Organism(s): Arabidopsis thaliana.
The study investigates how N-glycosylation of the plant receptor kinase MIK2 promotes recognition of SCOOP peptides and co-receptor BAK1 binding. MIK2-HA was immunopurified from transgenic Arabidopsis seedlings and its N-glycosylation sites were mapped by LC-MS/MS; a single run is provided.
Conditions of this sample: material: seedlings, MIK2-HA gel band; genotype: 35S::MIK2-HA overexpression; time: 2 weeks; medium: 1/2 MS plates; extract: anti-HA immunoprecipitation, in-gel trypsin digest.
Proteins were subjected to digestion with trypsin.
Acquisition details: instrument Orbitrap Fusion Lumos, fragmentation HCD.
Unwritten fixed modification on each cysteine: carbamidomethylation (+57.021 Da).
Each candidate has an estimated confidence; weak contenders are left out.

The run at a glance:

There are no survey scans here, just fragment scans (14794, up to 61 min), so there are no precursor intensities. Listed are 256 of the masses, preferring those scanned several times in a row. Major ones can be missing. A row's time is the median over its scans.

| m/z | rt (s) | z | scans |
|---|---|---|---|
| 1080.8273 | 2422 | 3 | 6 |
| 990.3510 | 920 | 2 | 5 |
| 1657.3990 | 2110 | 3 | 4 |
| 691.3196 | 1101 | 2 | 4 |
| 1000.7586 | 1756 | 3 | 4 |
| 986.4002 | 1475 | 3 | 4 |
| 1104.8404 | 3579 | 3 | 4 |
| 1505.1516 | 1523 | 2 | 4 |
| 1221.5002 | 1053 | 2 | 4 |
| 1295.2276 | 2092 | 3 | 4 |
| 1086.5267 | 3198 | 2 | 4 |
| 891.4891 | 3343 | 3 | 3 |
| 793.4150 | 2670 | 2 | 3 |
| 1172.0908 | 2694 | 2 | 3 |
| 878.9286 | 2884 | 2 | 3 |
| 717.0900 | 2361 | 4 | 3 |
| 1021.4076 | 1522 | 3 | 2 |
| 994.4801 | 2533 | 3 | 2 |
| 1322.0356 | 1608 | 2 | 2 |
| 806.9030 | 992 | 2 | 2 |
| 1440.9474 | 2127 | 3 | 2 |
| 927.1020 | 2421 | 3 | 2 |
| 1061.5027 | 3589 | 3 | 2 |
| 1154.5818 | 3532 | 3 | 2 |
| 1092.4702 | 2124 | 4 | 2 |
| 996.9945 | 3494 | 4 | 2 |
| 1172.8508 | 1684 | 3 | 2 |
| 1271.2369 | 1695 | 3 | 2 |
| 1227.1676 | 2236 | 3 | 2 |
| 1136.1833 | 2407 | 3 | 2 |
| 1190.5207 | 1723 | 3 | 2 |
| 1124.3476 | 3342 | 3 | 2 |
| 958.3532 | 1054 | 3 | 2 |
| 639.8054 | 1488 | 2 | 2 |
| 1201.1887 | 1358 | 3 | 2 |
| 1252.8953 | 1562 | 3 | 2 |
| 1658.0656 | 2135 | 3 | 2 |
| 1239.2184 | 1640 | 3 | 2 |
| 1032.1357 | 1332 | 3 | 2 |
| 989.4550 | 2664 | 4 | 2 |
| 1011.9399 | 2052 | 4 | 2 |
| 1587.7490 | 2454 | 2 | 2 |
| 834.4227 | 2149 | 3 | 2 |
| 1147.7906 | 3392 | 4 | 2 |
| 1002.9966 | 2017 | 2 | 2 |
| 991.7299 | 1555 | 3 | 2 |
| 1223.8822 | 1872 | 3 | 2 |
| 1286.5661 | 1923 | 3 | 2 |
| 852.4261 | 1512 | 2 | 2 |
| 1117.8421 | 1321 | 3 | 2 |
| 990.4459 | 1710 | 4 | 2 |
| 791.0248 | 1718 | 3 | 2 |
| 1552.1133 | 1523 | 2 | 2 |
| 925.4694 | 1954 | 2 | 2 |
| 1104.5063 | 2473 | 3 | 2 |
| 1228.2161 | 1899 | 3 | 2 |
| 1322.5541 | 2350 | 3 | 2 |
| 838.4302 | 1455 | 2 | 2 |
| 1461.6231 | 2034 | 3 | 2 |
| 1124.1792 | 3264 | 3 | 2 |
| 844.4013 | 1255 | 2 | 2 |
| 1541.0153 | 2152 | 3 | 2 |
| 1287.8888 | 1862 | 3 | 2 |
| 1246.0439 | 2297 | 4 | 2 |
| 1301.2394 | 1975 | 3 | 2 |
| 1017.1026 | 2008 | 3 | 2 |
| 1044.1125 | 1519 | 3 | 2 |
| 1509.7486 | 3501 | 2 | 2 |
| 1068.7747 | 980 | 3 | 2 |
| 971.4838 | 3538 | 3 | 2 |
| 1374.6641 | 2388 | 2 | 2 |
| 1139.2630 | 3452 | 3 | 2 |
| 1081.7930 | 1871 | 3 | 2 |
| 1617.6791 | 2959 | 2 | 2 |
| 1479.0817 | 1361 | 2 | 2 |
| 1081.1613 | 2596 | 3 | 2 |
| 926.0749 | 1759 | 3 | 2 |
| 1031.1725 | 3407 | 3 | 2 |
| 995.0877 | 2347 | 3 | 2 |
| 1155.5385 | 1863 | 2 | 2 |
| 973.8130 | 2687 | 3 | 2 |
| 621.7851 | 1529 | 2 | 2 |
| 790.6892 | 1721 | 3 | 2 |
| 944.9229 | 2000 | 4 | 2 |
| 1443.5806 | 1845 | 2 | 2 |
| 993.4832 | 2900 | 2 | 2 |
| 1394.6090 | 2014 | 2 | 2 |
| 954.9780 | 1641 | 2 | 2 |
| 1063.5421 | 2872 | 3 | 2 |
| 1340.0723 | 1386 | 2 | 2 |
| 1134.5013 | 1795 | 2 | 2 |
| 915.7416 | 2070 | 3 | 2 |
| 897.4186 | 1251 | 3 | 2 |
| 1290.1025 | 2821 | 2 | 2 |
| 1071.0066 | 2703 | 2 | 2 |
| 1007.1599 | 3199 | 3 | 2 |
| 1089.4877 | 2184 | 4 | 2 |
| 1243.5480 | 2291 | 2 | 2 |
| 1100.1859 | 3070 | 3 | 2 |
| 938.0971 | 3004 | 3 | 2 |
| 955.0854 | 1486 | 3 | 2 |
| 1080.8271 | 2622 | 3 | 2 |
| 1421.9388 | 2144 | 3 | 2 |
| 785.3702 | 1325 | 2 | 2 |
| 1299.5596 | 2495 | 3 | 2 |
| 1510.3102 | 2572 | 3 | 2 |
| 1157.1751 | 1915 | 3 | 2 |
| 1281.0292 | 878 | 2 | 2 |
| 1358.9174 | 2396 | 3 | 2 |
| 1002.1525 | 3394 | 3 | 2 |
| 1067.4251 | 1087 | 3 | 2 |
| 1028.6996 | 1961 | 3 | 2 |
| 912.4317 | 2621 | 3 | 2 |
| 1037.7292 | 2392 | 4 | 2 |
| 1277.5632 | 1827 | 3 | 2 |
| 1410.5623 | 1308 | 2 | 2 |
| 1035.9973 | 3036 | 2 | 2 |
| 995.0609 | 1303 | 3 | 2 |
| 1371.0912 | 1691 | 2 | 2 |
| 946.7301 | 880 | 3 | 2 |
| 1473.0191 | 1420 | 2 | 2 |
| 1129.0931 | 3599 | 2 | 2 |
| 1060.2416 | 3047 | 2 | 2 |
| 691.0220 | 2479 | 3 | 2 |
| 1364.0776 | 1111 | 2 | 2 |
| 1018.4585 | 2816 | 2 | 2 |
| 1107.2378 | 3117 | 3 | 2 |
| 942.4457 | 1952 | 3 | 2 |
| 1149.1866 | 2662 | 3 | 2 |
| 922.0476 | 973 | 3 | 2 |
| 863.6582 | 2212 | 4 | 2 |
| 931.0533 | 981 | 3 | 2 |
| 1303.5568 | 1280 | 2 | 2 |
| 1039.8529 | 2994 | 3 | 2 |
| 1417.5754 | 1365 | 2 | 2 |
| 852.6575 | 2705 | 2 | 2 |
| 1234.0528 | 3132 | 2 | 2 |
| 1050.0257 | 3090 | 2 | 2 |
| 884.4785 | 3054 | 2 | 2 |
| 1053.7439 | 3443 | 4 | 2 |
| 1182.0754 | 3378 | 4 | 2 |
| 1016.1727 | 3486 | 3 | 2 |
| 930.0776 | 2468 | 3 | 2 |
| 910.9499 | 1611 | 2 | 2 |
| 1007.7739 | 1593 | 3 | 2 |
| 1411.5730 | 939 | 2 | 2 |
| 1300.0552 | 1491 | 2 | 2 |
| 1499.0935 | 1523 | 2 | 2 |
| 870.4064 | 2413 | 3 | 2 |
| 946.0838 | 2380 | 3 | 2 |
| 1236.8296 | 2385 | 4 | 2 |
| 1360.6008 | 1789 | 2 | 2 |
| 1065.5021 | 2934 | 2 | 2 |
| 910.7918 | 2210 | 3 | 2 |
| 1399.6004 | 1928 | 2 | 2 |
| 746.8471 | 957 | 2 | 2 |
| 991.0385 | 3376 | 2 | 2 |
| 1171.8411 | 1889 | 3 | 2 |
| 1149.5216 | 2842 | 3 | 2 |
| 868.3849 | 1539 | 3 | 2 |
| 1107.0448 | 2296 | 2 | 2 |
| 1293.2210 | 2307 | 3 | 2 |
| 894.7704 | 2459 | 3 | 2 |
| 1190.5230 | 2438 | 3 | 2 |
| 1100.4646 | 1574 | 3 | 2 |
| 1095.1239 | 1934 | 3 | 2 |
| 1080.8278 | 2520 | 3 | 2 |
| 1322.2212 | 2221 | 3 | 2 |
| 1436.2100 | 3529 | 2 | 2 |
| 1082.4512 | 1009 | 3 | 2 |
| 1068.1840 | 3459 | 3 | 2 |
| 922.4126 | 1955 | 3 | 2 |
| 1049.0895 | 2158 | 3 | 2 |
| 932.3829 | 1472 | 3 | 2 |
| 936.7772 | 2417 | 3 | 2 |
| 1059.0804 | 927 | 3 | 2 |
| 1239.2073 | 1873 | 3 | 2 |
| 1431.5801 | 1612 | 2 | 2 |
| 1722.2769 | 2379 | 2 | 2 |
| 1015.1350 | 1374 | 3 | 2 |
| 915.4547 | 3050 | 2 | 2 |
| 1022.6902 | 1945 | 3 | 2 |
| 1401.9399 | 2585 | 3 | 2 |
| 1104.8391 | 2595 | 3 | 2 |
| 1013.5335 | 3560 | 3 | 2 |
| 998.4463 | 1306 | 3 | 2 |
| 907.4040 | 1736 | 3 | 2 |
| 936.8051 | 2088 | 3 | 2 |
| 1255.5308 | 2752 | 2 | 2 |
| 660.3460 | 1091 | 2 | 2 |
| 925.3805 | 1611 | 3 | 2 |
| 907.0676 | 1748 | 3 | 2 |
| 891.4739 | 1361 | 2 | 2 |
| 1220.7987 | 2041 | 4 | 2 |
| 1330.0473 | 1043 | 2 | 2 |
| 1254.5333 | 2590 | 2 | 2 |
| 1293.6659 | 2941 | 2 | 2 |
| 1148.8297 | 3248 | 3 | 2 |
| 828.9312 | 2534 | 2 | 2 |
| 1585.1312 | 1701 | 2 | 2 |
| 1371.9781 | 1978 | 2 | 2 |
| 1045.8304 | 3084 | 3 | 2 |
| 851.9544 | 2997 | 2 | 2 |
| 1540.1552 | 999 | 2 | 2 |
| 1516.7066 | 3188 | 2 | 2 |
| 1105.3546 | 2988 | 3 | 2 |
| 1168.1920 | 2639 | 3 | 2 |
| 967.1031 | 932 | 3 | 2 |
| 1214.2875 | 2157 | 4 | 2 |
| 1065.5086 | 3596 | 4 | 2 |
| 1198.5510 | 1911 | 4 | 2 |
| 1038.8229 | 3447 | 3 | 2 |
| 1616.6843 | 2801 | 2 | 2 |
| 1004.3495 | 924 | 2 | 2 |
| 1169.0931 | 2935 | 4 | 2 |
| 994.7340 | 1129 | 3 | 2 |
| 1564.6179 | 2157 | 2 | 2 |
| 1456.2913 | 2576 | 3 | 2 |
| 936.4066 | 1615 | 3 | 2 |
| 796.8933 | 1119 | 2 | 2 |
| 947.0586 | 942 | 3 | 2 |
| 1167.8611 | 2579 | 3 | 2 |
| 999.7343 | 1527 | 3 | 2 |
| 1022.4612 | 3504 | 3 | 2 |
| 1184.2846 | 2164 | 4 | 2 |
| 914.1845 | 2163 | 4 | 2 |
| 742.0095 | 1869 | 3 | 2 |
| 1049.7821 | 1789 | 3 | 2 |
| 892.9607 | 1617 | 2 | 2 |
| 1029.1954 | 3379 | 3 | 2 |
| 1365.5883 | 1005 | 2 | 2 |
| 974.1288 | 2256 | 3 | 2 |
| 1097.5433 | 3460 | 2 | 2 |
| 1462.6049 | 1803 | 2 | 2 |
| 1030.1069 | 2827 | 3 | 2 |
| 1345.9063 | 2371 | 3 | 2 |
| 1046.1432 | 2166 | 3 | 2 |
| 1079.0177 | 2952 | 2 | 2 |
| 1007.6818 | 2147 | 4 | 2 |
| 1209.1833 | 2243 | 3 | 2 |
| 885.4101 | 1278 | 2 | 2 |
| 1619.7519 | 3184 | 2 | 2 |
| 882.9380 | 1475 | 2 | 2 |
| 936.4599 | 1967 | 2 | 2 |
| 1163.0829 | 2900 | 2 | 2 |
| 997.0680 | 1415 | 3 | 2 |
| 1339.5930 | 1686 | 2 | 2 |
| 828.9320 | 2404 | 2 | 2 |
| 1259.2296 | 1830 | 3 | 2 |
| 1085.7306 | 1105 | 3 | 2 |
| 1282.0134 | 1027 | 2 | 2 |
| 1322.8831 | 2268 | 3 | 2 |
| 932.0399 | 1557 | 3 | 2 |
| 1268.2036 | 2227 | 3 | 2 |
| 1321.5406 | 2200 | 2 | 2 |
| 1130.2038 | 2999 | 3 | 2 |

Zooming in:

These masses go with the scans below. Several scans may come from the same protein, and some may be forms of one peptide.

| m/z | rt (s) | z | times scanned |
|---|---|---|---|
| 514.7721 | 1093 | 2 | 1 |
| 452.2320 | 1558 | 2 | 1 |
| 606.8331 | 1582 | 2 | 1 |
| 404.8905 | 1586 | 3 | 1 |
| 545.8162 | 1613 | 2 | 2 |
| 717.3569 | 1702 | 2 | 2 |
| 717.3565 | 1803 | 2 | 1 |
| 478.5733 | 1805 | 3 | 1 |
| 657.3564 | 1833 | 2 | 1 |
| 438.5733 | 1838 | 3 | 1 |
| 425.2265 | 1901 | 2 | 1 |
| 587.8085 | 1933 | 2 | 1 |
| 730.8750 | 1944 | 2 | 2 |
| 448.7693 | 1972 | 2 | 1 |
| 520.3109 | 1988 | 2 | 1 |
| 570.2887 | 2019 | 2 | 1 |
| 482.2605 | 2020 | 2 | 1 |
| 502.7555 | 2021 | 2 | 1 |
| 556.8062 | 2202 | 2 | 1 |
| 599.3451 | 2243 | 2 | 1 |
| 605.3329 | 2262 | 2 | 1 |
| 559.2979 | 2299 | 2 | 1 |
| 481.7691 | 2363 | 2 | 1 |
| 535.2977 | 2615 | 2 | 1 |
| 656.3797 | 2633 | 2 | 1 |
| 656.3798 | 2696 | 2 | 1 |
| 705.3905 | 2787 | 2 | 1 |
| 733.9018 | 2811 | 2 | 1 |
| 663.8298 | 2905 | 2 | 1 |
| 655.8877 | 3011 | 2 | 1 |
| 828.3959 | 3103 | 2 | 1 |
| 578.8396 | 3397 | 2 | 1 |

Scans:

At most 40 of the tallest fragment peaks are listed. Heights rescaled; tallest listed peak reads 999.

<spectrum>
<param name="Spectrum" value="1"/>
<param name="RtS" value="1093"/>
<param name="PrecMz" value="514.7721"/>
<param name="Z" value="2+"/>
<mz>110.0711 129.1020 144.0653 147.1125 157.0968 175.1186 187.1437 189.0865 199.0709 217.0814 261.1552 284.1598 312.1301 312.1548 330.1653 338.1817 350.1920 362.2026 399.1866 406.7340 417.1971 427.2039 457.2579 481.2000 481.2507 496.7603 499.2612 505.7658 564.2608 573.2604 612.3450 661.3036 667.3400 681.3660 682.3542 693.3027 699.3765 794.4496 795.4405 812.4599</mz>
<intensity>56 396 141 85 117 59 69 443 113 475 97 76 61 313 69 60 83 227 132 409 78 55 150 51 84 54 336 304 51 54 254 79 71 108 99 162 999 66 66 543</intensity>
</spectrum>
First choice: DTLSLHTNK
Estimated confidence: 99%
Fragment ions: 147.11 y1, 261.16 y2, 362.20 y3, 499.26 y4, 612.35 y5, 699.38 y6, 350.19 y6^2+, 812.46 y7, 406.73 y7^2+, 457.26 y8^2+, 217.08 b2, 330.17 b3, 417.20 b4, 667.34 b6, 129.10 y1-H2O, 481.25 y4-H2O, 681.37 y6-H2O, 682.35 y6-NH3, 794.45 y7-H2O, 795.44 y7-NH3, 199.07 b2-H2O, 312.15 b3-H2O, 399.19 b4-H2O, 189.09 a2, 505.77 p-H2O^2+, 338.18 int(SLH), 110.07 immonium H

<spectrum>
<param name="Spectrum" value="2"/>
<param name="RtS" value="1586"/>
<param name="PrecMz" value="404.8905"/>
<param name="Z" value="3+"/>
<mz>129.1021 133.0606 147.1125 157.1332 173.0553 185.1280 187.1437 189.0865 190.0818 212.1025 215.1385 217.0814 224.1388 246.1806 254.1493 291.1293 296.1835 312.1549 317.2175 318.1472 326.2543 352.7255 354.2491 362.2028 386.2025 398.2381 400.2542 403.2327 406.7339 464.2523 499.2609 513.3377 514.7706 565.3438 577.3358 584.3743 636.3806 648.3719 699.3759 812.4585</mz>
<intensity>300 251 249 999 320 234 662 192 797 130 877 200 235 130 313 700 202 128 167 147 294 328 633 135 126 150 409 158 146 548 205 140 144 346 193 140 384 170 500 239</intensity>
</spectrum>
Relative to scan 1, the neutral mass is about 184.12 Da heavier. Shared peaks include that scan's y1, y3, y4, y6, y7 and y7^2+.
First choice: ALDTLSLHTNK
Estimated confidence: 99%
Fragment ions: 147.11 y1, 362.20 y3, 499.26 y4, 699.38 y6, 812.46 y7, 406.73 y7^2+, 514.77 y9^2+, 185.13 b2, 129.10 y1-H2O, 157.13 a2

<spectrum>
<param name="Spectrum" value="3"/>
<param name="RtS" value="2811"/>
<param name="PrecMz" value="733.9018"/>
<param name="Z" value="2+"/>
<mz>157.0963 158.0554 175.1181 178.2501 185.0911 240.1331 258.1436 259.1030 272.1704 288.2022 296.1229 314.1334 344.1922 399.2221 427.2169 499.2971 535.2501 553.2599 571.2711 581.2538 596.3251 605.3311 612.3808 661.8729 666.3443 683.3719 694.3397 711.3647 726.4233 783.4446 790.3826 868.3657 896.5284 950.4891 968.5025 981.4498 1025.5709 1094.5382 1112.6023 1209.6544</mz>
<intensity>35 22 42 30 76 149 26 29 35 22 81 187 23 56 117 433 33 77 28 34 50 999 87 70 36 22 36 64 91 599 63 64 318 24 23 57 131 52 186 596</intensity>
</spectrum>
First choice: GSIPSEIGNLPNLR
Estimated confidence: 99%
Fragment ions: 175.12 y1, 288.20 y2, 499.30 y4, 612.38 y5, 726.42 y6, 783.44 y7, 896.53 y8, 1025.57 y9, 1112.60 y10, 1209.65 y11, 605.33 y11^2+, 661.87 y12^2+, 258.14 b3, 571.27 b6, 968.50 b10, 596.33 y11-H2O^2+, 240.13 b3-H2O, 553.26 b6-H2O, 666.34 b7-H2O, 950.49 b10-H2O, 157.10 int(PS-CO), 185.09 int(PS), 296.12 int(PSE-H2O), 314.13 int(PSE), 427.22 int(IPSE)

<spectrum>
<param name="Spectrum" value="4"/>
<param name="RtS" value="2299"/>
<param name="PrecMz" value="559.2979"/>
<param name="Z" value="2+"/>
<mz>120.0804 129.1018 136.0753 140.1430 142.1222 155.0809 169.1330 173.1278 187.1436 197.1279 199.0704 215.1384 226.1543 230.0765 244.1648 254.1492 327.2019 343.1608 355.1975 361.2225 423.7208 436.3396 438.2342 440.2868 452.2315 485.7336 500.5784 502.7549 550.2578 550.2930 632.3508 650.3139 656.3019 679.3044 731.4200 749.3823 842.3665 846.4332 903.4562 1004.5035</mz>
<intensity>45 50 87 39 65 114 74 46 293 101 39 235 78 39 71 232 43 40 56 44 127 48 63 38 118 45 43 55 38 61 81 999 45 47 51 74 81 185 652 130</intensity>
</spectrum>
First choice: LTGPVPDSFGK
Estimated confidence: 99%
Fragment ions: 438.23 y4, 650.31 y6, 749.38 y7, 846.43 y8, 423.72 y8^2+, 903.46 y9, 452.23 y9^2+, 1004.50 y10, 502.75 y10^2+, 215.14 b2, 129.10 y1-H2O, 197.13 b2-H2O, 254.15 b3-H2O, 187.14 a2, 244.16 a3, 550.29 p-H2O^2+, 155.08 int(GP), 355.20 int(TGPV), 120.08 immonium F

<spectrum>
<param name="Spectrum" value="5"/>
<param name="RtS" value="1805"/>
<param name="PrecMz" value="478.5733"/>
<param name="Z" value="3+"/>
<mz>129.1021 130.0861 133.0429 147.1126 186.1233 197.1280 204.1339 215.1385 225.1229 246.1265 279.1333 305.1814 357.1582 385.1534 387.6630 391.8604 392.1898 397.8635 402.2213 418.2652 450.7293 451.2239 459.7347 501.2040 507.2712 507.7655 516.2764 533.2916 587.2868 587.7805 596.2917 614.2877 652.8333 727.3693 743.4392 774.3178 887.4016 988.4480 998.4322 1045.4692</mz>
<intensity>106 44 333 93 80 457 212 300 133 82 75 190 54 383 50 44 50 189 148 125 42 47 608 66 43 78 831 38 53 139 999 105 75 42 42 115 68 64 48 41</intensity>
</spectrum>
First choice: ELCLDRNN(deam)LTGK
Estimated confidence: 85%
Other candidates: ELCLDRN(deam)NLTGK - 15%
Too few site-determining ions to place the modification firmly.
Fragment ions under the best match: 147.11 y1, 204.13 y2, 305.18 y3, 418.27 y4, 533.29 y5, 402.22 y7^2+, 459.73 y8^2+, 516.28 y9^2+, 596.29 y10^2+, 397.86 y10^3+, 652.83 y11^2+, 129.10 y1-H2O, 130.09 y1-NH3, 186.12 y2-H2O, 450.73 y8-H2O^2+, 451.22 y8-NH3^2+, 507.27 y9-H2O^2+, 507.77 y9-NH3^2+, 587.29 y10-H2O^2+, 587.78 y10-NH3^2+, 225.12 b2-H2O, 385.15 b3-H2O, 998.43 b8-H2O, 215.14 a2, 501.20 int(DRNN(deam)), 133.04 immonium C(cam)

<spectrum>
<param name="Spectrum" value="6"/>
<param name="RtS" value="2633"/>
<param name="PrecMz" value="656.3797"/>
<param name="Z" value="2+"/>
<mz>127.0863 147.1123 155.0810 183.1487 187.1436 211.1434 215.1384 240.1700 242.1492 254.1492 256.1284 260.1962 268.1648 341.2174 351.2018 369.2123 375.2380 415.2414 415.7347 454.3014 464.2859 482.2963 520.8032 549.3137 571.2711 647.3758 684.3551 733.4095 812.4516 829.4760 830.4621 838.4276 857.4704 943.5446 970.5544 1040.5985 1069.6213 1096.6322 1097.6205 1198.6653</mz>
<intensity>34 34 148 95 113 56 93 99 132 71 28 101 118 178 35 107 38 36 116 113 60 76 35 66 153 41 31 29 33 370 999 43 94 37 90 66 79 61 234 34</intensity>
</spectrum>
First choice: LTGPIPSTLGN(deam)IK
Estimated confidence: 90%
Fragment ions: 147.11 y1, 260.20 y2, 733.41 y7, 830.46 y8, 415.73 y8^2+, 943.54 y9, 1040.60 y10, 520.80 y10^2+, 1097.62 y11, 549.31 y11^2+, 1198.67 y12, 215.14 b2, 369.21 b4, 482.30 b5, 812.45 y8-H2O, 254.15 b3-H2O, 351.20 b4-H2O, 464.29 b5-H2O, 187.14 a2, 341.22 a4, 454.30 a5, 647.38 p-H2O^2+, 127.09 int(GP-CO), 155.08 int(GP), 183.15 int(PI-CO), 211.14 int(PI), 256.13 int(TGP), 268.16 int(GPI), 571.27 int(PSTLGN(deam))

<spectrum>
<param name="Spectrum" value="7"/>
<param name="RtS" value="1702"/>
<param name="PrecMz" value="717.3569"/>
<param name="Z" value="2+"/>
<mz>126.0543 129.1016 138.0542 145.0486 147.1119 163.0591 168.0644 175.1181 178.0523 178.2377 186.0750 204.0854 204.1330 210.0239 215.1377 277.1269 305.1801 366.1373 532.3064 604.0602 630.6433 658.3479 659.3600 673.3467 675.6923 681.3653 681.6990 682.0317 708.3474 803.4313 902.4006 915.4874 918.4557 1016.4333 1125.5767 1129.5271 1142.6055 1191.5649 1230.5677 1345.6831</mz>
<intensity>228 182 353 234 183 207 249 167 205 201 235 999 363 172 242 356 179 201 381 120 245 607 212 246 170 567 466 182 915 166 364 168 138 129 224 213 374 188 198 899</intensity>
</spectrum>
Same neutral mass as scan 5, in a different charge state, but 2 min earlier. A modification may sit on another residue here, which would move the fragments between the two sites. Recurring here: that scan's y1, y2 and y3.
First choice: ELCLDRN(deam)NLTGK
Estimated confidence: 98%
Fragment ions: 147.11 y1, 204.13 y2, 305.18 y3, 532.31 y5, 803.43 y7, 918.46 y8, 1191.56 y10, 902.40 b7, 1016.43 b8, 1129.53 b9, 1230.57 b10, 129.10 y1-H2O, 215.14 a2, 708.35 p-H2O^2+

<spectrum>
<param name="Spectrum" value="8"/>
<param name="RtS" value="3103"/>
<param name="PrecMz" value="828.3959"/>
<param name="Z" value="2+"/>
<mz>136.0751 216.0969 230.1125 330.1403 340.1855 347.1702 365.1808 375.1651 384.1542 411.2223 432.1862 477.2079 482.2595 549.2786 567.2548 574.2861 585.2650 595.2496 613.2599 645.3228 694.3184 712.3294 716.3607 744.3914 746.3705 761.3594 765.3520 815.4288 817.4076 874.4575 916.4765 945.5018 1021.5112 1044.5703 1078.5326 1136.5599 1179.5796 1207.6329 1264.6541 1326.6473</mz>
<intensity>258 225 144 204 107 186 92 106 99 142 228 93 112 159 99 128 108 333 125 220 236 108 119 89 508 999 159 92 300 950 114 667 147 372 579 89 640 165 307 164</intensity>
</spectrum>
First choice: TNNFTGFLPDTICR
Estimated confidence: 99%
Fragment ions: 549.28 y4, 761.36 y6, 1021.51 y8, 1078.53 y9, 1179.58 y10, 1326.65 y11, 216.10 b2, 330.14 b3, 477.21 b4, 712.33 y12-NH3^2+

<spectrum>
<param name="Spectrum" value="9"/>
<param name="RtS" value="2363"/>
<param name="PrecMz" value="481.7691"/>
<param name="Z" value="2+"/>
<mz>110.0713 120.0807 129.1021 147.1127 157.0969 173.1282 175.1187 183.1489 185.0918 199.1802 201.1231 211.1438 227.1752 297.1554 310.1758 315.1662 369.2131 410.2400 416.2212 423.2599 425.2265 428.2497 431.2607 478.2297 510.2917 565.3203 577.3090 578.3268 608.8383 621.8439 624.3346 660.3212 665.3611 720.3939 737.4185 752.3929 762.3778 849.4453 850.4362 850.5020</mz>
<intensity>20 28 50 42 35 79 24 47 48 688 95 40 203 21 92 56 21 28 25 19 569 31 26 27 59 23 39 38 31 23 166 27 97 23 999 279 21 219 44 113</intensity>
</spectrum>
First choice: IPSSFGNLK
Estimated confidence: 99%
Fragment ions: 147.11 y1, 431.26 y4, 578.33 y5, 665.36 y6, 752.39 y7, 849.45 y8, 425.23 y8^2+, 211.14 b2, 129.10 y1-H2O, 416.22 y8-H2O^2+, 183.15 a2, 120.08 immonium F

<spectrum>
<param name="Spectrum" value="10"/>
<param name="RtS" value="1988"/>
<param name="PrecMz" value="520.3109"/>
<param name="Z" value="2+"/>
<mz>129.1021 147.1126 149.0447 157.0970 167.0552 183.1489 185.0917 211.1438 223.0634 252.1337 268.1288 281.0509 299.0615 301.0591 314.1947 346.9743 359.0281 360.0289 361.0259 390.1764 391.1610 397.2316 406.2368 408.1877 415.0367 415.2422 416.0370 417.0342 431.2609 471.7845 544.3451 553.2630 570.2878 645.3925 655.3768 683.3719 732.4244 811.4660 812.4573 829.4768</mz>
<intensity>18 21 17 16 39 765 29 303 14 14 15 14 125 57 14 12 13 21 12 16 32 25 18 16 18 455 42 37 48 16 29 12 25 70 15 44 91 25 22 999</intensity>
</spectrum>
First choice: PIPSTLGNIK
Estimated confidence: 99%
Fragment ions: 147.11 y1, 431.26 y4, 544.35 y5, 645.39 y6, 732.42 y7, 829.48 y8, 415.24 y8^2+, 471.78 y9^2+, 211.14 b2, 129.10 y1-H2O, 314.19 y6-H2O^2+, 811.47 y8-H2O, 812.46 y8-NH3, 406.24 y8-H2O^2+, 183.15 a2, 157.10 int(PS-CO), 185.09 int(PS), 570.29 int(PSTLGN)

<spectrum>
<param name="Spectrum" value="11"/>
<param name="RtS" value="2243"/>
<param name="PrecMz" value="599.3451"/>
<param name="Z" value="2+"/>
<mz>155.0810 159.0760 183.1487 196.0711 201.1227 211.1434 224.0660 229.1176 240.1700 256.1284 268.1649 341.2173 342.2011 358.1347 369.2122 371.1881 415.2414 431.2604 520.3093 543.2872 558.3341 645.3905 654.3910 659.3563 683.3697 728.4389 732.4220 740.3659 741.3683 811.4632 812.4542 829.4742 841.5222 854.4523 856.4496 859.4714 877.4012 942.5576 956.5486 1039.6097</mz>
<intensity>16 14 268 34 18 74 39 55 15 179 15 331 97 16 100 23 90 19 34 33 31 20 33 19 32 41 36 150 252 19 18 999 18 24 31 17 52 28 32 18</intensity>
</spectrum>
Compared with scan 10, this peptide measures about 158.07 Da heavier. Shared peaks include that scan's y4, y6, y7, y8 and y8^2+. Shifted by that mass: scan 10's b2 to 369.21 (b4 here).
First choice: TGPIPSTLGNIK
Estimated confidence: 99%
Fragment ions: 431.26 y4, 645.39 y6, 732.42 y7, 829.47 y8, 415.24 y8^2+, 942.56 y9, 1039.61 y10, 520.31 y10^2+, 159.08 b2, 256.13 b3, 369.21 b4, 811.46 y8-H2O, 812.45 y8-NH3, 341.22 a4, 155.08 int(GP), 183.15 int(PI-CO), 211.14 int(PI), 268.16 int(GPI)

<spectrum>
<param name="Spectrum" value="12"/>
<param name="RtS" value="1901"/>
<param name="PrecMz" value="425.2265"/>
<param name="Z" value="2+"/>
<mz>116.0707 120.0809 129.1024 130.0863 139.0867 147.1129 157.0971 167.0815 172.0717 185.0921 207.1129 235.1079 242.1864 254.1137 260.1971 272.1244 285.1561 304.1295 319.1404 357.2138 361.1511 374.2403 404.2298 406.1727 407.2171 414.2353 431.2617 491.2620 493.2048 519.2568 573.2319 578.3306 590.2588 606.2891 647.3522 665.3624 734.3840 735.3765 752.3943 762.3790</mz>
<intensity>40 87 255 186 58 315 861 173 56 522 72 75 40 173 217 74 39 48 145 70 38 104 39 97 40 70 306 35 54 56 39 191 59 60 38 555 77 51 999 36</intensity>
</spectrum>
Relative to scan 9, the neutral mass is about 113.09 Da lighter. Recurring here: that scan's y1, y4, y5, y6 and y7.
First choice: PSSFGNLK
Estimated confidence: 99%
Fragment ions: 147.11 y1, 260.20 y2, 374.24 y3, 431.26 y4, 578.33 y5, 665.36 y6, 752.39 y7, 185.09 b2, 272.12 b3, 590.26 b6, 129.10 y1-H2O, 130.09 y1-NH3, 242.19 y2-H2O, 357.21 y3-NH3, 414.24 y4-NH3, 647.35 y6-H2O, 734.38 y7-H2O, 167.08 b2-H2O, 254.11 b3-H2O, 573.23 b6-NH3, 157.10 a2, 172.07 int(GN), 207.11 int(SF-CO), 235.11 int(SF), 285.16 int(GNL), 319.14 int(FGN), 406.17 int(SFGN), 120.08 immonium F

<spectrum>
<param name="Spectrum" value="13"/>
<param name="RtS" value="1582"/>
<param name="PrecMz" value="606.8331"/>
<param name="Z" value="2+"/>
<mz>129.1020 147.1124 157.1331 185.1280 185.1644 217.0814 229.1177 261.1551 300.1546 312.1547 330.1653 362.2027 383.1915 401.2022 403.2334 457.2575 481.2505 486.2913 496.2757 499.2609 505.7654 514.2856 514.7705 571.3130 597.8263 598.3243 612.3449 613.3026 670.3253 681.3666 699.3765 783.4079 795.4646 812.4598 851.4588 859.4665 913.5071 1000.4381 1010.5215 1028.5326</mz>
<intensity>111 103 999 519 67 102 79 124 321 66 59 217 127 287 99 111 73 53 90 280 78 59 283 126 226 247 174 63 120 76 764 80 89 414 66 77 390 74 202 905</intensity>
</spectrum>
Same neutral mass as scan 2, at another charge and at about the same time. The peaks in common include scan 2's b2, y1, y3, y4, y6, y7 and y9^2+.
First choice: ALDTLSLHTNK
Estimated confidence: 99%
Fragment ions: 147.11 y1, 261.16 y2, 362.20 y3, 499.26 y4, 612.34 y5, 699.38 y6, 812.46 y7, 913.51 y8, 457.26 y8^2+, 1028.53 y9, 514.77 y9^2+, 571.31 y10^2+, 185.13 b2, 300.15 b3, 401.20 b4, 514.29 b5, 851.46 b8, 129.10 y1-H2O, 481.25 y4-H2O, 681.37 y6-H2O, 1010.52 y9-H2O, 505.77 y9-H2O^2+, 383.19 b4-H2O, 496.28 b5-H2O, 157.13 a2, 486.29 a5, 597.83 p-H2O^2+, 217.08 int(DT), 229.12 int(LD), 312.15 int(LDT-H2O), 330.17 int(LDT), 598.32 p-H2O^2+ isotope

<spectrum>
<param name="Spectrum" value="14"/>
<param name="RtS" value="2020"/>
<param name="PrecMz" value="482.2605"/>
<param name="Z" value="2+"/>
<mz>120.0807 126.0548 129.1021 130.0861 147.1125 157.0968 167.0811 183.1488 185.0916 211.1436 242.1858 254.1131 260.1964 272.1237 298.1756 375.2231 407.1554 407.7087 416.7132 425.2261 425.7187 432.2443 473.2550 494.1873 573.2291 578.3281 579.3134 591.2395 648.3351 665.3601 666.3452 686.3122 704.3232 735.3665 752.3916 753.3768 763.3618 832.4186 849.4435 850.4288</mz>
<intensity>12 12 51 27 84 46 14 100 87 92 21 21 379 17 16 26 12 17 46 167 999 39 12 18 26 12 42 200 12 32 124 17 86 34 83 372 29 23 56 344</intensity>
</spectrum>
Against scan 9, this peptide measures about 0.98 Da heavier. Recurring here: scan 9's b2 and y1. Shifted by that mass: scan 9's y4 to 432.24, y5 to 579.31, y6 to 666.35, y7 to 753.38, y8 to 850.43.
First choice: IPSSFGN(deam)LK
Estimated confidence: 99%
Fragment ions: 147.11 y1, 260.20 y2, 375.22 y3, 432.24 y4, 579.31 y5, 666.35 y6, 753.38 y7, 850.43 y8, 425.72 y8^2+, 211.14 b2, 298.18 b3, 704.32 b7, 129.10 y1-H2O, 130.09 y1-NH3, 242.19 y2-H2O, 648.34 y6-H2O, 735.37 y7-H2O, 832.42 y8-H2O, 416.71 y8-H2O^2+, 686.31 b7-H2O, 183.15 a2, 473.26 p-H2O^2+, 157.10 int(PS-CO), 167.08 int(PS-H2O), 185.09 int(PS), 254.11 int(PSS-H2O), 272.12 int(PSS), 407.16 int(SFGN(deam)), 591.24 int(PSSFGN(deam)), 120.08 immonium F

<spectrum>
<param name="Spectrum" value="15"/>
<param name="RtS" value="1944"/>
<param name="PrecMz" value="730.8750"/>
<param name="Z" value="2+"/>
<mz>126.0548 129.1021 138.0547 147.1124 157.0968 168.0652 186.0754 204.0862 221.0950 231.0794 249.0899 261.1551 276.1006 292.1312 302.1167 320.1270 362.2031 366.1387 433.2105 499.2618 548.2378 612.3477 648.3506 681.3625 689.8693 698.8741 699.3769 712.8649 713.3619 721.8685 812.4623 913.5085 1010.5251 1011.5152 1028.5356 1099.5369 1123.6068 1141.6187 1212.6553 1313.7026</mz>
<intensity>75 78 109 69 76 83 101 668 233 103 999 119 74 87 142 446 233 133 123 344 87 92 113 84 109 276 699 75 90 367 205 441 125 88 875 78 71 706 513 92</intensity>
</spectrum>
Compared with scan 13, the neutral mass is about 248.08 Da heavier. Recurring here: that scan's y2, y3, y4, y5, y6, y7, y8 and y9. Shifted by that mass: scan 13's b2 to 433.21 (b4 here), b3 to 548.24 (b5 here), b8 to 1099.54 (b10 here).
First choice: M(ox)TALDTLSLHTNK
Estimated confidence: 99%
Fragment ions: 147.11 y1, 261.16 y2, 362.20 y3, 499.26 y4, 612.35 y5, 699.38 y6, 812.46 y7, 913.51 y8, 1028.54 y9, 1141.62 y10, 1212.66 y11, 1313.70 y12, 249.09 b2, 320.13 b3, 433.21 b4, 548.24 b5, 1099.54 b10, 129.10 y1-H2O, 681.36 y6-H2O, 1010.53 y9-H2O, 1011.52 y9-NH3, 1123.61 y10-H2O, 648.35 y12-H2O^2+, 231.08 b2-H2O, 302.12 b3-H2O, 221.10 a2, 292.13 a3, 698.87 p-CH4SO^2+, 721.87 p-H2O^2+

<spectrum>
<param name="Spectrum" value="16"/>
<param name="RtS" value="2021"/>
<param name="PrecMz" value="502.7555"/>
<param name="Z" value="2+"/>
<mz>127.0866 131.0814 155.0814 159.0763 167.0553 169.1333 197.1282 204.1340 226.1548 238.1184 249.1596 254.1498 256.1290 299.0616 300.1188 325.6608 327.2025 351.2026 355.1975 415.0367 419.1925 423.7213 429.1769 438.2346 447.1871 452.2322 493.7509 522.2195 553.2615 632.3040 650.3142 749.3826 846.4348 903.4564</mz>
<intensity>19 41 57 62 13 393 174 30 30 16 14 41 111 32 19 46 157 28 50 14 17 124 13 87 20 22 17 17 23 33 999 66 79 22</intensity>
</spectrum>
Against scan 4, the neutral mass is about 113.08 Da lighter. Recurring here: that scan's y4, y6, y7, y8, y8^2+, y9 and y9^2+.
First choice: TGPVPDSFGK
Estimated confidence: 99%
Fragment ions: 204.13 y2, 351.20 y3, 438.23 y4, 553.26 y5, 650.31 y6, 325.66 y6^2+, 749.38 y7, 846.43 y8, 423.72 y8^2+, 903.46 y9, 452.23 y9^2+, 159.08 b2, 256.13 b3, 355.20 b4, 632.30 y6-H2O, 238.12 b3-H2O, 131.08 a2, 327.20 a4, 493.75 p-H2O^2+, 127.09 int(GP-CO), 155.08 int(GP), 169.13 int(PV-CO), 197.13 int(PV), 254.15 int(GPV), 300.12 int(PDS), 447.19 int(PDSF)

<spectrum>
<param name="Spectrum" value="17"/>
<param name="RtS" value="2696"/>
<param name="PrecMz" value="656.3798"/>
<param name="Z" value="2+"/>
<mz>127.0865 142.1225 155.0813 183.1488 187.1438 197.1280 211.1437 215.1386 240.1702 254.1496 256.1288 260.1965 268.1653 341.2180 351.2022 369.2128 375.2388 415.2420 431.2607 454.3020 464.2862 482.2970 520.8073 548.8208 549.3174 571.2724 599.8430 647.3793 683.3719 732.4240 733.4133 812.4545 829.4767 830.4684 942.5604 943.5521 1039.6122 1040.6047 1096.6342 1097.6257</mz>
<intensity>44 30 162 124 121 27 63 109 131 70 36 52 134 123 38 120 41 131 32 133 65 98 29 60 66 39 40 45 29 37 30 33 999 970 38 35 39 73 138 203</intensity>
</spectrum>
Same precursor as scan 6. Recurring here: that scan's y2, y7, y8, y9, y10, y10^2+, y11 and y11^2+.
First choice: LTGPIPSTLGN(deam)IK
Estimated confidence: 50%
Fragment ions: 260.20 y2, 733.41 y7, 830.47 y8, 943.55 y9, 1040.60 y10, 520.81 y10^2+, 1097.63 y11, 549.32 y11^2+, 599.84 y12^2+, 215.14 b2, 369.21 b4, 482.30 b5, 812.45 y8-H2O, 197.13 b2-H2O, 254.15 b3-H2O, 351.20 b4-H2O, 464.29 b5-H2O, 187.14 a2, 341.22 a4, 454.30 a5, 647.38 p-H2O^2+, 127.09 int(GP-CO), 155.08 int(GP), 183.15 int(PI-CO), 211.14 int(PI), 256.13 int(TGP), 268.17 int(GPI), 571.27 int(PSTLGN(deam))

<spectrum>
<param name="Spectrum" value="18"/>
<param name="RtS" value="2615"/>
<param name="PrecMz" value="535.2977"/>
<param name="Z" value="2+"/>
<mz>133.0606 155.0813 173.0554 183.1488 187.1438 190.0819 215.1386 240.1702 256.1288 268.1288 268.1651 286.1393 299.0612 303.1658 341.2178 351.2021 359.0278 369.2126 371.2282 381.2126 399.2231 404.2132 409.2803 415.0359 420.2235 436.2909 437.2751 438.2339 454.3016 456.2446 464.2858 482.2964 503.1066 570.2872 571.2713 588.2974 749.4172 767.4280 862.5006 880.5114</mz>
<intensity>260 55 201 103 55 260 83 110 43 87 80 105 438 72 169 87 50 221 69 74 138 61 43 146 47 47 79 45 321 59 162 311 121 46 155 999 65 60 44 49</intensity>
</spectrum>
Relative to scan 6, this peptide measures about 242.16 Da lighter. The peaks in common include scan 6's b2, b4 and b5. Moved by the same mass: that scan's y8 to 588.30 (y6 here).
First choice: LTGPIPSTLGN
Estimated confidence: 99%
Fragment ions: 133.06 y1, 190.08 y2, 303.17 y3, 404.21 y4, 588.30 y6, 215.14 b2, 369.21 b4, 482.30 b5, 767.43 b8, 880.51 b9, 173.06 y2-NH3, 286.14 y3-NH3, 570.29 y6-H2O, 571.27 y6-NH3, 351.20 b4-H2O, 464.29 b5-H2O, 749.42 b8-H2O, 862.50 b9-H2O, 187.14 a2, 341.22 a4, 454.30 a5, 155.08 int(GP), 256.13 int(TGP), 268.17 int(GPI), 399.22 int(IPST), 456.24 int(PSTLG)

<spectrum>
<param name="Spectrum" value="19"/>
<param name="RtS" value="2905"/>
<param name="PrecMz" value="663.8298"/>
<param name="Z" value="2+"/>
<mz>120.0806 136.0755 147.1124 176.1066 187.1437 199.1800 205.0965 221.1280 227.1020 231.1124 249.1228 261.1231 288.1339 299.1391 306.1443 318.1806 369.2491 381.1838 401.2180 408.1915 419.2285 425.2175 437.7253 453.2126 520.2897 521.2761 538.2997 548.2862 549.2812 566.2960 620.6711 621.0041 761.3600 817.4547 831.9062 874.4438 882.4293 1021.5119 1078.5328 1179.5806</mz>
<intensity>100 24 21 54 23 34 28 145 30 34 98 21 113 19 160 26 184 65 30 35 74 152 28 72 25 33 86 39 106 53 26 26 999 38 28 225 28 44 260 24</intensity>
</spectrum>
Compared with scan 8, this peptide measures about 329.13 Da lighter. Shared peaks include scan 8's y4, y6, y8, y9 and y10.
First choice: FTGFLPDTICR
Estimated confidence: 99%
Fragment ions: 549.28 y4, 761.36 y6, 381.18 y6^2+, 874.44 y7, 437.73 y7^2+, 1021.51 y8, 1078.53 y9, 1179.58 y10, 249.12 b2, 306.14 b3, 453.21 b4, 566.30 b5, 231.11 b2-H2O, 288.13 b3-H2O, 548.29 b5-H2O, 221.13 a2, 425.22 a4, 538.30 a5, 205.10 int(GF), 318.18 int(GFL), 419.23 int(TGFL), 120.08 immonium F

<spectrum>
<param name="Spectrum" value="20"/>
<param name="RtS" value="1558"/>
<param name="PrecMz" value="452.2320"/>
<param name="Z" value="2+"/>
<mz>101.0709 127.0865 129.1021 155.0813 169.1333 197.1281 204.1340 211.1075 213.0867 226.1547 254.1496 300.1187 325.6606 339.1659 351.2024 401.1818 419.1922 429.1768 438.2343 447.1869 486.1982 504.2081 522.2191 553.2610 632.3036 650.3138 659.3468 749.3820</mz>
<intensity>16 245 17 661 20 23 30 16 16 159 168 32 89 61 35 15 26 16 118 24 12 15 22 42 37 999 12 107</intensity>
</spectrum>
Relative to scan 16, this peptide measures about 101.05 Da lighter. Recurring here: scan 16's y2, y4, y6, y6^2+ and y7. Moved by the same mass: that scan's b3 to 155.08 (b2 here), b4 to 254.15 (b3 here).
First choice: GPVPDSFGK
Estimated confidence: 99%
Fragment ions: 204.13 y2, 438.23 y4, 650.31 y6, 325.66 y6^2+, 749.38 y7, 155.08 b2, 254.15 b3, 351.20 b4, 553.26 b6, 129.10 y1-H2O, 211.11 y4-NH3^2+, 632.30 y6-H2O, 127.09 a2, 226.15 a3, 169.13 int(PV-CO), 197.13 int(PV), 213.09 int(PD), 300.12 int(PDS), 447.19 int(PDSF), 504.21 int(PDSFG)

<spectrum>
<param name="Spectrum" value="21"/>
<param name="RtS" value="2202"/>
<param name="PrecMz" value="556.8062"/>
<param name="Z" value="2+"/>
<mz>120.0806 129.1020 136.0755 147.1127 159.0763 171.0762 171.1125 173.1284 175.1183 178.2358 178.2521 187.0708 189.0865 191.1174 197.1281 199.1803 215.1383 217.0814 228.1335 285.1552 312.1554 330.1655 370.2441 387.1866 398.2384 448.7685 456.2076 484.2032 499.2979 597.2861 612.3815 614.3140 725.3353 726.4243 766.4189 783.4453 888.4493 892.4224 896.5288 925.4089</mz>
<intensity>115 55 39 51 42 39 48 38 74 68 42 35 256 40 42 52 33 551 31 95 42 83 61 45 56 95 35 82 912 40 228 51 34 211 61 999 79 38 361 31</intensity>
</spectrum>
Relative to scan 3, the neutral mass is about 354.19 Da lighter. The peaks in common include that scan's y1, y4, y5, y6, y7 and y8. Shifted by that mass: scan 3's b6 to 217.08 (b2 here), b10 to 614.31 (b6 here).
First choice: SEIGNLPNLR
Estimated confidence: 99%
Fragment ions: 175.12 y1, 499.30 y4, 612.38 y5, 726.42 y6, 783.45 y7, 896.53 y8, 448.77 y8^2+, 217.08 b2, 330.17 b3, 387.19 b4, 614.31 b6, 766.42 y7-NH3, 312.16 b3-H2O, 484.20 b5-NH3, 597.29 b6-NH3, 189.09 a2, 171.11 int(IG), 228.13 int(NL), 285.16 int(IGN), 398.24 int(IGNL)

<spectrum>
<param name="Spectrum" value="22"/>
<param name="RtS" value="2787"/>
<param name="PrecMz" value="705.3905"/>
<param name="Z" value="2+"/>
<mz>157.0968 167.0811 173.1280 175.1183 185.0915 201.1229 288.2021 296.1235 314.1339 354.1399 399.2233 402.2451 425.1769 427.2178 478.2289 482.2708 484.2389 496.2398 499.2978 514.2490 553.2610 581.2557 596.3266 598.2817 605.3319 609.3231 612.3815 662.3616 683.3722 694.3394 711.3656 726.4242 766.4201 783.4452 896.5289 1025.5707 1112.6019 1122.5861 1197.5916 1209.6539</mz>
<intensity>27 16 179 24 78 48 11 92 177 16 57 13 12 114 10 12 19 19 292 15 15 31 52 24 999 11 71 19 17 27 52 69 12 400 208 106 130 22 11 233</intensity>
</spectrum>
Relative to scan 3, this peptide measures about 57.02 Da lighter. The peaks in common include that scan's y5, y6, y7, y8, y9, y10, y11 and y11^2+. Moved by the same mass: scan 3's b3 to 201.12 (b2 here), b6 to 514.25 (b5 here).
First choice: SIPSEIGNLPNLR
Estimated confidence: 99%
Fragment ions: 175.12 y1, 288.20 y2, 402.25 y3, 499.30 y4, 612.38 y5, 726.42 y6, 783.45 y7, 896.53 y8, 1025.57 y9, 1112.60 y10, 1209.65 y11, 605.33 y11^2+, 201.12 b2, 514.25 b5, 1122.59 b11, 482.27 y4-NH3, 766.42 y7-NH3, 596.33 y11-H2O^2+, 496.24 b5-H2O, 609.32 b6-H2O, 173.13 a2, 157.10 int(PS-CO), 167.08 int(PS-H2O), 185.09 int(PS), 296.12 int(PSE-H2O), 314.13 int(PSE), 427.22 int(IPSE), 484.24 int(PSEIG), 598.28 int(PSEIGN)

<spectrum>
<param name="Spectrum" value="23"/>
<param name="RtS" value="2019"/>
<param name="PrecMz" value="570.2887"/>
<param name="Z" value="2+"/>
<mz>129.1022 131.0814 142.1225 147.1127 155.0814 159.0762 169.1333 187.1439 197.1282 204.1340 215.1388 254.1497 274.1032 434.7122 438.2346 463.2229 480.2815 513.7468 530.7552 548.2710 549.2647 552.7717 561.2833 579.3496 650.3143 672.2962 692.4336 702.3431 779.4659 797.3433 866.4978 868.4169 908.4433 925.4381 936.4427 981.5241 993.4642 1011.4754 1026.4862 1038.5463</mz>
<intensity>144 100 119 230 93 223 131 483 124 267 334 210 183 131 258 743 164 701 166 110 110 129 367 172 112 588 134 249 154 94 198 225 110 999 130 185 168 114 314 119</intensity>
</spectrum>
Relative to scan 4, the neutral mass is about 21.98 Da heavier. Recurring here: that scan's b2 and y4. Moved by the same mass, divided by the ion's charge: that scan's y6 to 672.30, y8 to 868.42, y8^2+ to 434.71, y9 to 925.44, y9^2+ to 463.22.
First choice: LTGPVPDSFGK plus a sodium ion in place of a proton (+21.982 Da), site not determined
Estimated confidence: 90%
Fragment ions: 147.11 y1, 204.13 y2, 438.23 y4, 672.30 y6, 868.42 y8, 434.71 y8^2+, 925.44 y9, 463.22 y9^2+, 1026.49 y10, 513.75 y10^2+, 215.14 b2, 702.34 b7, 936.44 b9, 993.46 b10, 129.10 y1-H2O, 197.13 b2-H2O, 254.15 b3-H2O, 187.14 a2, 908.44 a9, 561.28 p-H2O^2+, 131.08 int(TG-CO), 155.08 int(GP), 159.08 int(TG)

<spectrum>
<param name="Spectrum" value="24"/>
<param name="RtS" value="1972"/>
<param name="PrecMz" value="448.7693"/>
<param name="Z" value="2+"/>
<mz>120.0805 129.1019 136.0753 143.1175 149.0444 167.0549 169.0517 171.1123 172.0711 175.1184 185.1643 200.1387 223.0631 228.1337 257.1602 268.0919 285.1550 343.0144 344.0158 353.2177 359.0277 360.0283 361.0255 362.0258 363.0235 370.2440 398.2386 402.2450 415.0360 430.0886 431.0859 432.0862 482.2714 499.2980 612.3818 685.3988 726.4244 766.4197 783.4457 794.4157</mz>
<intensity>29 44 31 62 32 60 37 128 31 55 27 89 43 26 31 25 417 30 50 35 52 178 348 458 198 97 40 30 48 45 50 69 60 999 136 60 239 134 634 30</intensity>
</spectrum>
Compared with scan 21, this peptide measures about 216.07 Da lighter. Recurring here: scan 21's y1, y4, y5, y6 and y7. Moved by the same mass: that scan's b4 to 171.11 (b2 here), b6 to 398.24 (b4 here).
First choice: IGNLPNLR
Estimated confidence: 99%
Fragment ions: 175.12 y1, 402.25 y3, 499.30 y4, 612.38 y5, 726.42 y6, 783.45 y7, 171.11 b2, 285.16 b3, 398.24 b4, 482.27 y4-NH3, 766.42 y7-NH3, 143.12 a2, 257.16 a3, 370.24 a4, 172.07 int(GN), 200.14 int(NL-CO), 228.13 int(NL)

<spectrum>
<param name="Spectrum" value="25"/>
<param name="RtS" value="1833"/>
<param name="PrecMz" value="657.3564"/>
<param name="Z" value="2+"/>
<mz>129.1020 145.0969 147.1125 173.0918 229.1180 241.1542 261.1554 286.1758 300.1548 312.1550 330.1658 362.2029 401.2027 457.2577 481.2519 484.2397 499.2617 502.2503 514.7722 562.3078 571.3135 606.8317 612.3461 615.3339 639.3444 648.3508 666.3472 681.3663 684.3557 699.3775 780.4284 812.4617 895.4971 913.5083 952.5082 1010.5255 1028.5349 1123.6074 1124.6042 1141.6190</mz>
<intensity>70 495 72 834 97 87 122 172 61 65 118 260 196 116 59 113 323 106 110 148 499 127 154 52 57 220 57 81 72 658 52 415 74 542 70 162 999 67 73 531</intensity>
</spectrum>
Relative to scan 13, the neutral mass is about 101.05 Da heavier. Shared peaks include scan 13's y5, y6, y7, y8, y8^2+, y9, y9^2+ and y10^2+. Moved by the same mass: scan 13's b2 to 286.18 (b3 here), b3 to 401.20 (b4 here), b4 to 502.25 (b5 here), b5 to 615.33 (b6 here), b8 to 952.51 (b9 here).
First choice: TALDTLSLHTNK
Estimated confidence: 99%
Fragment ions: 147.11 y1, 261.16 y2, 362.20 y3, 499.26 y4, 612.35 y5, 699.38 y6, 812.46 y7, 913.51 y8, 457.26 y8^2+, 1028.53 y9, 514.77 y9^2+, 1141.62 y10, 571.31 y10^2+, 606.83 y11^2+, 173.09 b2, 286.18 b3, 401.20 b4, 502.25 b5, 615.33 b6, 952.51 b9, 129.10 y1-H2O, 481.25 y4-H2O, 681.37 y6-H2O, 895.50 y8-H2O, 1010.53 y9-H2O, 1123.61 y10-H2O, 562.31 y10-H2O^2+, 484.24 b5-H2O, 684.36 b7-H2O, 145.10 a2, 648.35 p-H2O^2+, 229.12 int(LD), 300.15 int(ALD), 312.16 int(LDT-H2O), 330.17 int(LDT), 1124.60 y10-H2O isotope

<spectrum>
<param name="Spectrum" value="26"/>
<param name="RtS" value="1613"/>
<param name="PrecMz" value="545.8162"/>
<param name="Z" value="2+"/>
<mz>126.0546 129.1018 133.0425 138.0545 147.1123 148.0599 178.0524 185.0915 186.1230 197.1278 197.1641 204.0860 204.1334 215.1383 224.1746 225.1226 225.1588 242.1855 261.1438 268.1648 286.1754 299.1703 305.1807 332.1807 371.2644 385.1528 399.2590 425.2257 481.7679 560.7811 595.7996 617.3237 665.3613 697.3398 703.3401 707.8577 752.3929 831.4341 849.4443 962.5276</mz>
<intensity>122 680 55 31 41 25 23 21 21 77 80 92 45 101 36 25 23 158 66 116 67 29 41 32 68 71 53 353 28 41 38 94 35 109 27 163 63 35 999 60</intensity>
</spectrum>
Relative to scan 9, the neutral mass is about 128.09 Da heavier. Shared peaks include that scan's y1, y6, y7, y8 and y8^2+.
First choice: KIPSSFGNLK
Estimated confidence: 99%
Fragment ions: 147.11 y1, 665.36 y6, 752.39 y7, 849.44 y8, 425.23 y8^2+, 962.53 y9, 481.77 y9^2+, 242.19 b2, 831.43 b8, 129.10 y1-H2O, 224.17 b2-H2O, 225.16 b2-NH3, 185.09 int(PS)

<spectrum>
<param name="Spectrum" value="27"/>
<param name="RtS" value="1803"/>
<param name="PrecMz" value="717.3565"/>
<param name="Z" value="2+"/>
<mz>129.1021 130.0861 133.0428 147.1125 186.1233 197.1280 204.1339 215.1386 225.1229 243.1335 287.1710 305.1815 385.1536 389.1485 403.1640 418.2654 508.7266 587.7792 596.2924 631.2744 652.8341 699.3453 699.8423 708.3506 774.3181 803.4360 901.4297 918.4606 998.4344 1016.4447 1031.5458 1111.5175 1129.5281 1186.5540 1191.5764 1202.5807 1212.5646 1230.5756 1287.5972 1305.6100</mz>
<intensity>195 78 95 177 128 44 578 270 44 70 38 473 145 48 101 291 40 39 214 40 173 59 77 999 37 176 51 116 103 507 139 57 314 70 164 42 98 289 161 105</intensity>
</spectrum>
The same neutral mass as scan 5, in a different charge state and at about the same time. Recurring here: scan 5's y1, y2, y3, y4, y10^2+ and y11^2+.
First choice: ELCLDRNN(deam)LTGK
Estimated confidence: 90%
Other candidates: ELCLDRN(deam)NLTGK - 10%
Too few site-determining ions to place the modification firmly.
Fragment ions under the best match: 147.11 y1, 204.13 y2, 305.18 y3, 418.27 y4, 803.44 y7, 918.46 y8, 1031.55 y9, 1191.58 y10, 596.29 y10^2+, 652.83 y11^2+, 243.13 b2, 403.16 b3, 631.27 b5, 1016.44 b8, 508.73 b8^2+, 1129.53 b9, 1230.58 b10, 1287.60 b11, 129.10 y1-H2O, 130.09 y1-NH3, 186.12 y2-H2O, 287.17 y3-H2O, 587.78 y10-NH3^2+, 225.12 b2-H2O, 385.15 b3-H2O, 998.43 b8-H2O, 1111.52 b9-H2O, 1212.56 b10-H2O, 215.14 a2, 1202.58 a10, 708.35 p-H2O^2+, 389.15 int(CLD), 133.04 immonium C(cam)

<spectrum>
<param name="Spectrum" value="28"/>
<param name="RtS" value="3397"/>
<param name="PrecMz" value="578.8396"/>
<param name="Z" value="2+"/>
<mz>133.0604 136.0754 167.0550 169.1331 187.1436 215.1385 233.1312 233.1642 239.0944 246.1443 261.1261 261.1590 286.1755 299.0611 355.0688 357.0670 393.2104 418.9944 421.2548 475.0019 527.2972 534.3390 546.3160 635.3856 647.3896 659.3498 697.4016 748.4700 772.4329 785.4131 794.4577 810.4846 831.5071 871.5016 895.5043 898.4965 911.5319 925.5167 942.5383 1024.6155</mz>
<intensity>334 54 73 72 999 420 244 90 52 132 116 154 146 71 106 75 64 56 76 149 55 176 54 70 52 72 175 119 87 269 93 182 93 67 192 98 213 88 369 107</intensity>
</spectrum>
First choice: TLAVLHLYLN
Estimated confidence: 99%
Fragment ions: 133.06 y1, 246.14 y2, 659.35 y5, 772.43 y6, 871.50 y7, 942.54 y8, 215.14 b2, 286.18 b3, 635.39 b6, 748.47 b7, 911.53 b8, 1024.62 b9, 925.52 y8-NH3, 187.14 a2, 421.25 int(AVLH), 527.30 int(LHLY), 136.08 immonium Y

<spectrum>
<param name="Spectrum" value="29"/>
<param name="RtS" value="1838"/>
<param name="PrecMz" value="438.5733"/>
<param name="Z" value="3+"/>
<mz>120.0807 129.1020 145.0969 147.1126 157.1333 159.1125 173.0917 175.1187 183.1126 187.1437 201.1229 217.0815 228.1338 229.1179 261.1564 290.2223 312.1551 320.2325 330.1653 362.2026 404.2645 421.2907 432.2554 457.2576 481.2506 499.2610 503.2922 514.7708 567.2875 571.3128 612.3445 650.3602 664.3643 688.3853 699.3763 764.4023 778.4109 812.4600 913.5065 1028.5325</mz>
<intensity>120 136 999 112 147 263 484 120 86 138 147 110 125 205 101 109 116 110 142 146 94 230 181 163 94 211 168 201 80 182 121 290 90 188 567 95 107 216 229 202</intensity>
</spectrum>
Same neutral mass as scan 25, in a different charge state and at about the same time. Shared peaks include that scan's y5, y6, y7, y8, y8^2+, y9, y9^2+ and y10^2+.
First choice: TALDTLSLHTNK
Estimated confidence: 99%
Fragment ions: 147.11 y1, 261.16 y2, 362.20 y3, 499.26 y4, 612.34 y5, 699.38 y6, 812.46 y7, 913.51 y8, 457.26 y8^2+, 1028.53 y9, 514.77 y9^2+, 571.31 y10^2+, 173.09 b2, 129.10 y1-H2O, 481.25 y4-H2O, 145.10 a2, 183.11 int(LS-H2O), 201.12 int(LS), 217.08 int(DT), 229.12 int(LD), 312.16 int(LDT-H2O), 330.17 int(LDT)

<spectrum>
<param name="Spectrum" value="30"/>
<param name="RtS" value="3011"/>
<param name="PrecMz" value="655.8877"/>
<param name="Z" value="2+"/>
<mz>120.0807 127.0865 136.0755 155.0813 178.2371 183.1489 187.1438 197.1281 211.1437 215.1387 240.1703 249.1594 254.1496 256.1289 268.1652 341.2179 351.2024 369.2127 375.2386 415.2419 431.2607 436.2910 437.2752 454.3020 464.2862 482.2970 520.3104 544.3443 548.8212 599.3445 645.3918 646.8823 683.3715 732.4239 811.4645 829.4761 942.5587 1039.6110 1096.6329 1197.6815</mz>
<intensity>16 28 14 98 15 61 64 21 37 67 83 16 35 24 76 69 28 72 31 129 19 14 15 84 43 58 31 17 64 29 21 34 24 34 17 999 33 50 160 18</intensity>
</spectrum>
Relative to scan 6, the neutral mass is about 0.98 Da lighter. The peaks in common include scan 6's b2, b4 and b5. Moved by the same mass, divided by the ion's charge: that scan's y7 to 732.42, y8 to 829.48, y8^2+ to 415.24, y9 to 942.56, y10 to 1039.61.
First choice: LTGPIPSTLGNIK
Estimated confidence: 99%
Fragment ions: 431.26 y4, 544.34 y5, 645.39 y6, 732.42 y7, 829.48 y8, 415.24 y8^2+, 942.56 y9, 1039.61 y10, 520.31 y10^2+, 1096.63 y11, 548.82 y11^2+, 1197.68 y12, 599.34 y12^2+, 215.14 b2, 369.21 b4, 482.30 b5, 811.46 y8-H2O, 197.13 b2-H2O, 254.15 b3-H2O, 351.20 b4-H2O, 464.29 b5-H2O, 187.14 a2, 341.22 a4, 454.30 a5, 646.88 p-H2O^2+, 127.09 int(GP-CO), 155.08 int(GP), 183.15 int(PI-CO), 211.14 int(PI), 256.13 int(TGP), 268.17 int(GPI)

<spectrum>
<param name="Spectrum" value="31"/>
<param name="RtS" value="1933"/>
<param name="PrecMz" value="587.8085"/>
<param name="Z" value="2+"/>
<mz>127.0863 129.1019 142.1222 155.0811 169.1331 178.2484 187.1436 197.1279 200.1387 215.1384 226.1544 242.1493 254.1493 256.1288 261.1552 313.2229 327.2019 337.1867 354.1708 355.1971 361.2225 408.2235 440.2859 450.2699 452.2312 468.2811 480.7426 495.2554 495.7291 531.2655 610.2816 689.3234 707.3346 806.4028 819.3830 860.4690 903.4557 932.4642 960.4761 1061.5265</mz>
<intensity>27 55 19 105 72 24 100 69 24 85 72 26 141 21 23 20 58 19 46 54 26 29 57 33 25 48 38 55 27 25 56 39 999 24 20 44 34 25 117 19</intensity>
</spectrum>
First choice: no confident match

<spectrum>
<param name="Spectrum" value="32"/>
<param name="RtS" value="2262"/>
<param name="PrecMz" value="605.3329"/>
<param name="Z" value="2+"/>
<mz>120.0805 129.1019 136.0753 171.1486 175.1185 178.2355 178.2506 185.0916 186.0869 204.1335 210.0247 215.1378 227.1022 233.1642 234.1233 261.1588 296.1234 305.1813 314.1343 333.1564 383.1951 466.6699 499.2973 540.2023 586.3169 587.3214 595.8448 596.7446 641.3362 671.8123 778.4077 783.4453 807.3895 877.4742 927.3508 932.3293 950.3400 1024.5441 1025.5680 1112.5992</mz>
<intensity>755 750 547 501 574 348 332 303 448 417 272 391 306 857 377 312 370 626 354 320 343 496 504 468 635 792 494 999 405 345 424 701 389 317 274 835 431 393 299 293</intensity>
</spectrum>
Against scan 21, this peptide measures about 97.05 Da heavier. Recurring here: that scan's y1, y4 and y7. Moved by the same mass: that scan's b2 to 314.13 (b3 here).
First choice: PSEIGNLPNLR
Estimated confidence: 99%
Fragment ions: 175.12 y1, 499.30 y4, 783.45 y7, 1025.57 y9, 1112.60 y10, 185.09 b2, 314.13 b3, 296.12 b3-H2O

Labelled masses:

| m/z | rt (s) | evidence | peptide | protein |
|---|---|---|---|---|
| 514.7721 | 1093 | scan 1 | DTLSLHTNK | MIK2 |
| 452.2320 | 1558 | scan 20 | GPVPDSFGK | MIK2 |
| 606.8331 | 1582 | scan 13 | ALDTLSLHTNK | MIK2 |
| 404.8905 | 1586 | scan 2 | ALDTLSLHTNK | MIK2 |
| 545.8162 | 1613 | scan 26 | KIPSSFGNLK | MIK2 |
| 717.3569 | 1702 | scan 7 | ELCLDRN(deam)NLTGK | MIK2 |
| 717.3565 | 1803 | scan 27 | ELCLDRNN(deam)LTGK (site uncertain) | MIK2 |
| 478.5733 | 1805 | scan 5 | ELCLDRNN(deam)LTGK (site uncertain) | MIK2 |
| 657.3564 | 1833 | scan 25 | TALDTLSLHTNK | MIK2 |
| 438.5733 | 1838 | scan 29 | TALDTLSLHTNK | MIK2 |
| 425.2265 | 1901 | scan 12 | PSSFGNLK | MIK2 (or a close relative) |
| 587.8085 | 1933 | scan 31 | no label | - |
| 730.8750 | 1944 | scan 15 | M(ox)TALDTLSLHTNK | MIK2 |
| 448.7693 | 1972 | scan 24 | IGNLPNLR | MIK2 |
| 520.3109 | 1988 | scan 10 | PIPSTLGNIK | MIK2 |
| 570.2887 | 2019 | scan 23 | LTGPVPDSFGK + a sodium ion in place of a proton (+21.982 Da) (site open) | MIK2 |
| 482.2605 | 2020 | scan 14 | IPSSFGN(deam)LK | MIK2 (or a close relative) |
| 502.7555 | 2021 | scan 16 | TGPVPDSFGK | MIK2 |
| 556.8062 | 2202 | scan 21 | SEIGNLPNLR | MIK2 |
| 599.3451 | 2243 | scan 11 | TGPIPSTLGNIK | MIK2 |
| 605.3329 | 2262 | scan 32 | PSEIGNLPNLR | MIK2 |
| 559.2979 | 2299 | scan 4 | LTGPVPDSFGK | MIK2 |
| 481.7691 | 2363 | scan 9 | IPSSFGNLK | MIK2 (or a close relative) |
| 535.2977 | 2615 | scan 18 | LTGPIPSTLGN | MIK2 |
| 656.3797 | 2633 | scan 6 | LTGPIPSTLGN(deam)IK | MIK2 |
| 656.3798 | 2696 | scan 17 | LTGPIPSTLGN(deam)IK (uncertain) | MIK2, if the peptide is right |
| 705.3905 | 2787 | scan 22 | SIPSEIGNLPNLR | MIK2 |
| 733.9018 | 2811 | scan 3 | GSIPSEIGNLPNLR | MIK2 |
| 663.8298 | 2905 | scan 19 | FTGFLPDTICR | MIK2 |
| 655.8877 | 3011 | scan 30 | LTGPIPSTLGNIK | MIK2 |
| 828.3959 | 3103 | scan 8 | TNNFTGFLPDTICR | MIK2 |
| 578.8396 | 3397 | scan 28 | TLAVLHLYLN | MIK2 |

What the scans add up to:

- Scans 1, 2, 3, 4, 5, 6, 7, 8, 9, 10, 11, 12, 13, 14, 15, 16, 18, 19, 20, 21, 22, 23, 24, 25, 26, 27, 28, 29, 30 and 32: 23 peptides of MDIS1-interacting receptor like kinase 2 (MIK2, Q8VZG8). These scans cover residues 228-262, 285-320, 346-356 and 391-404 of its 1045 residues. 2 of the peptides could also come from a close relative. Scan 17 may belong here too.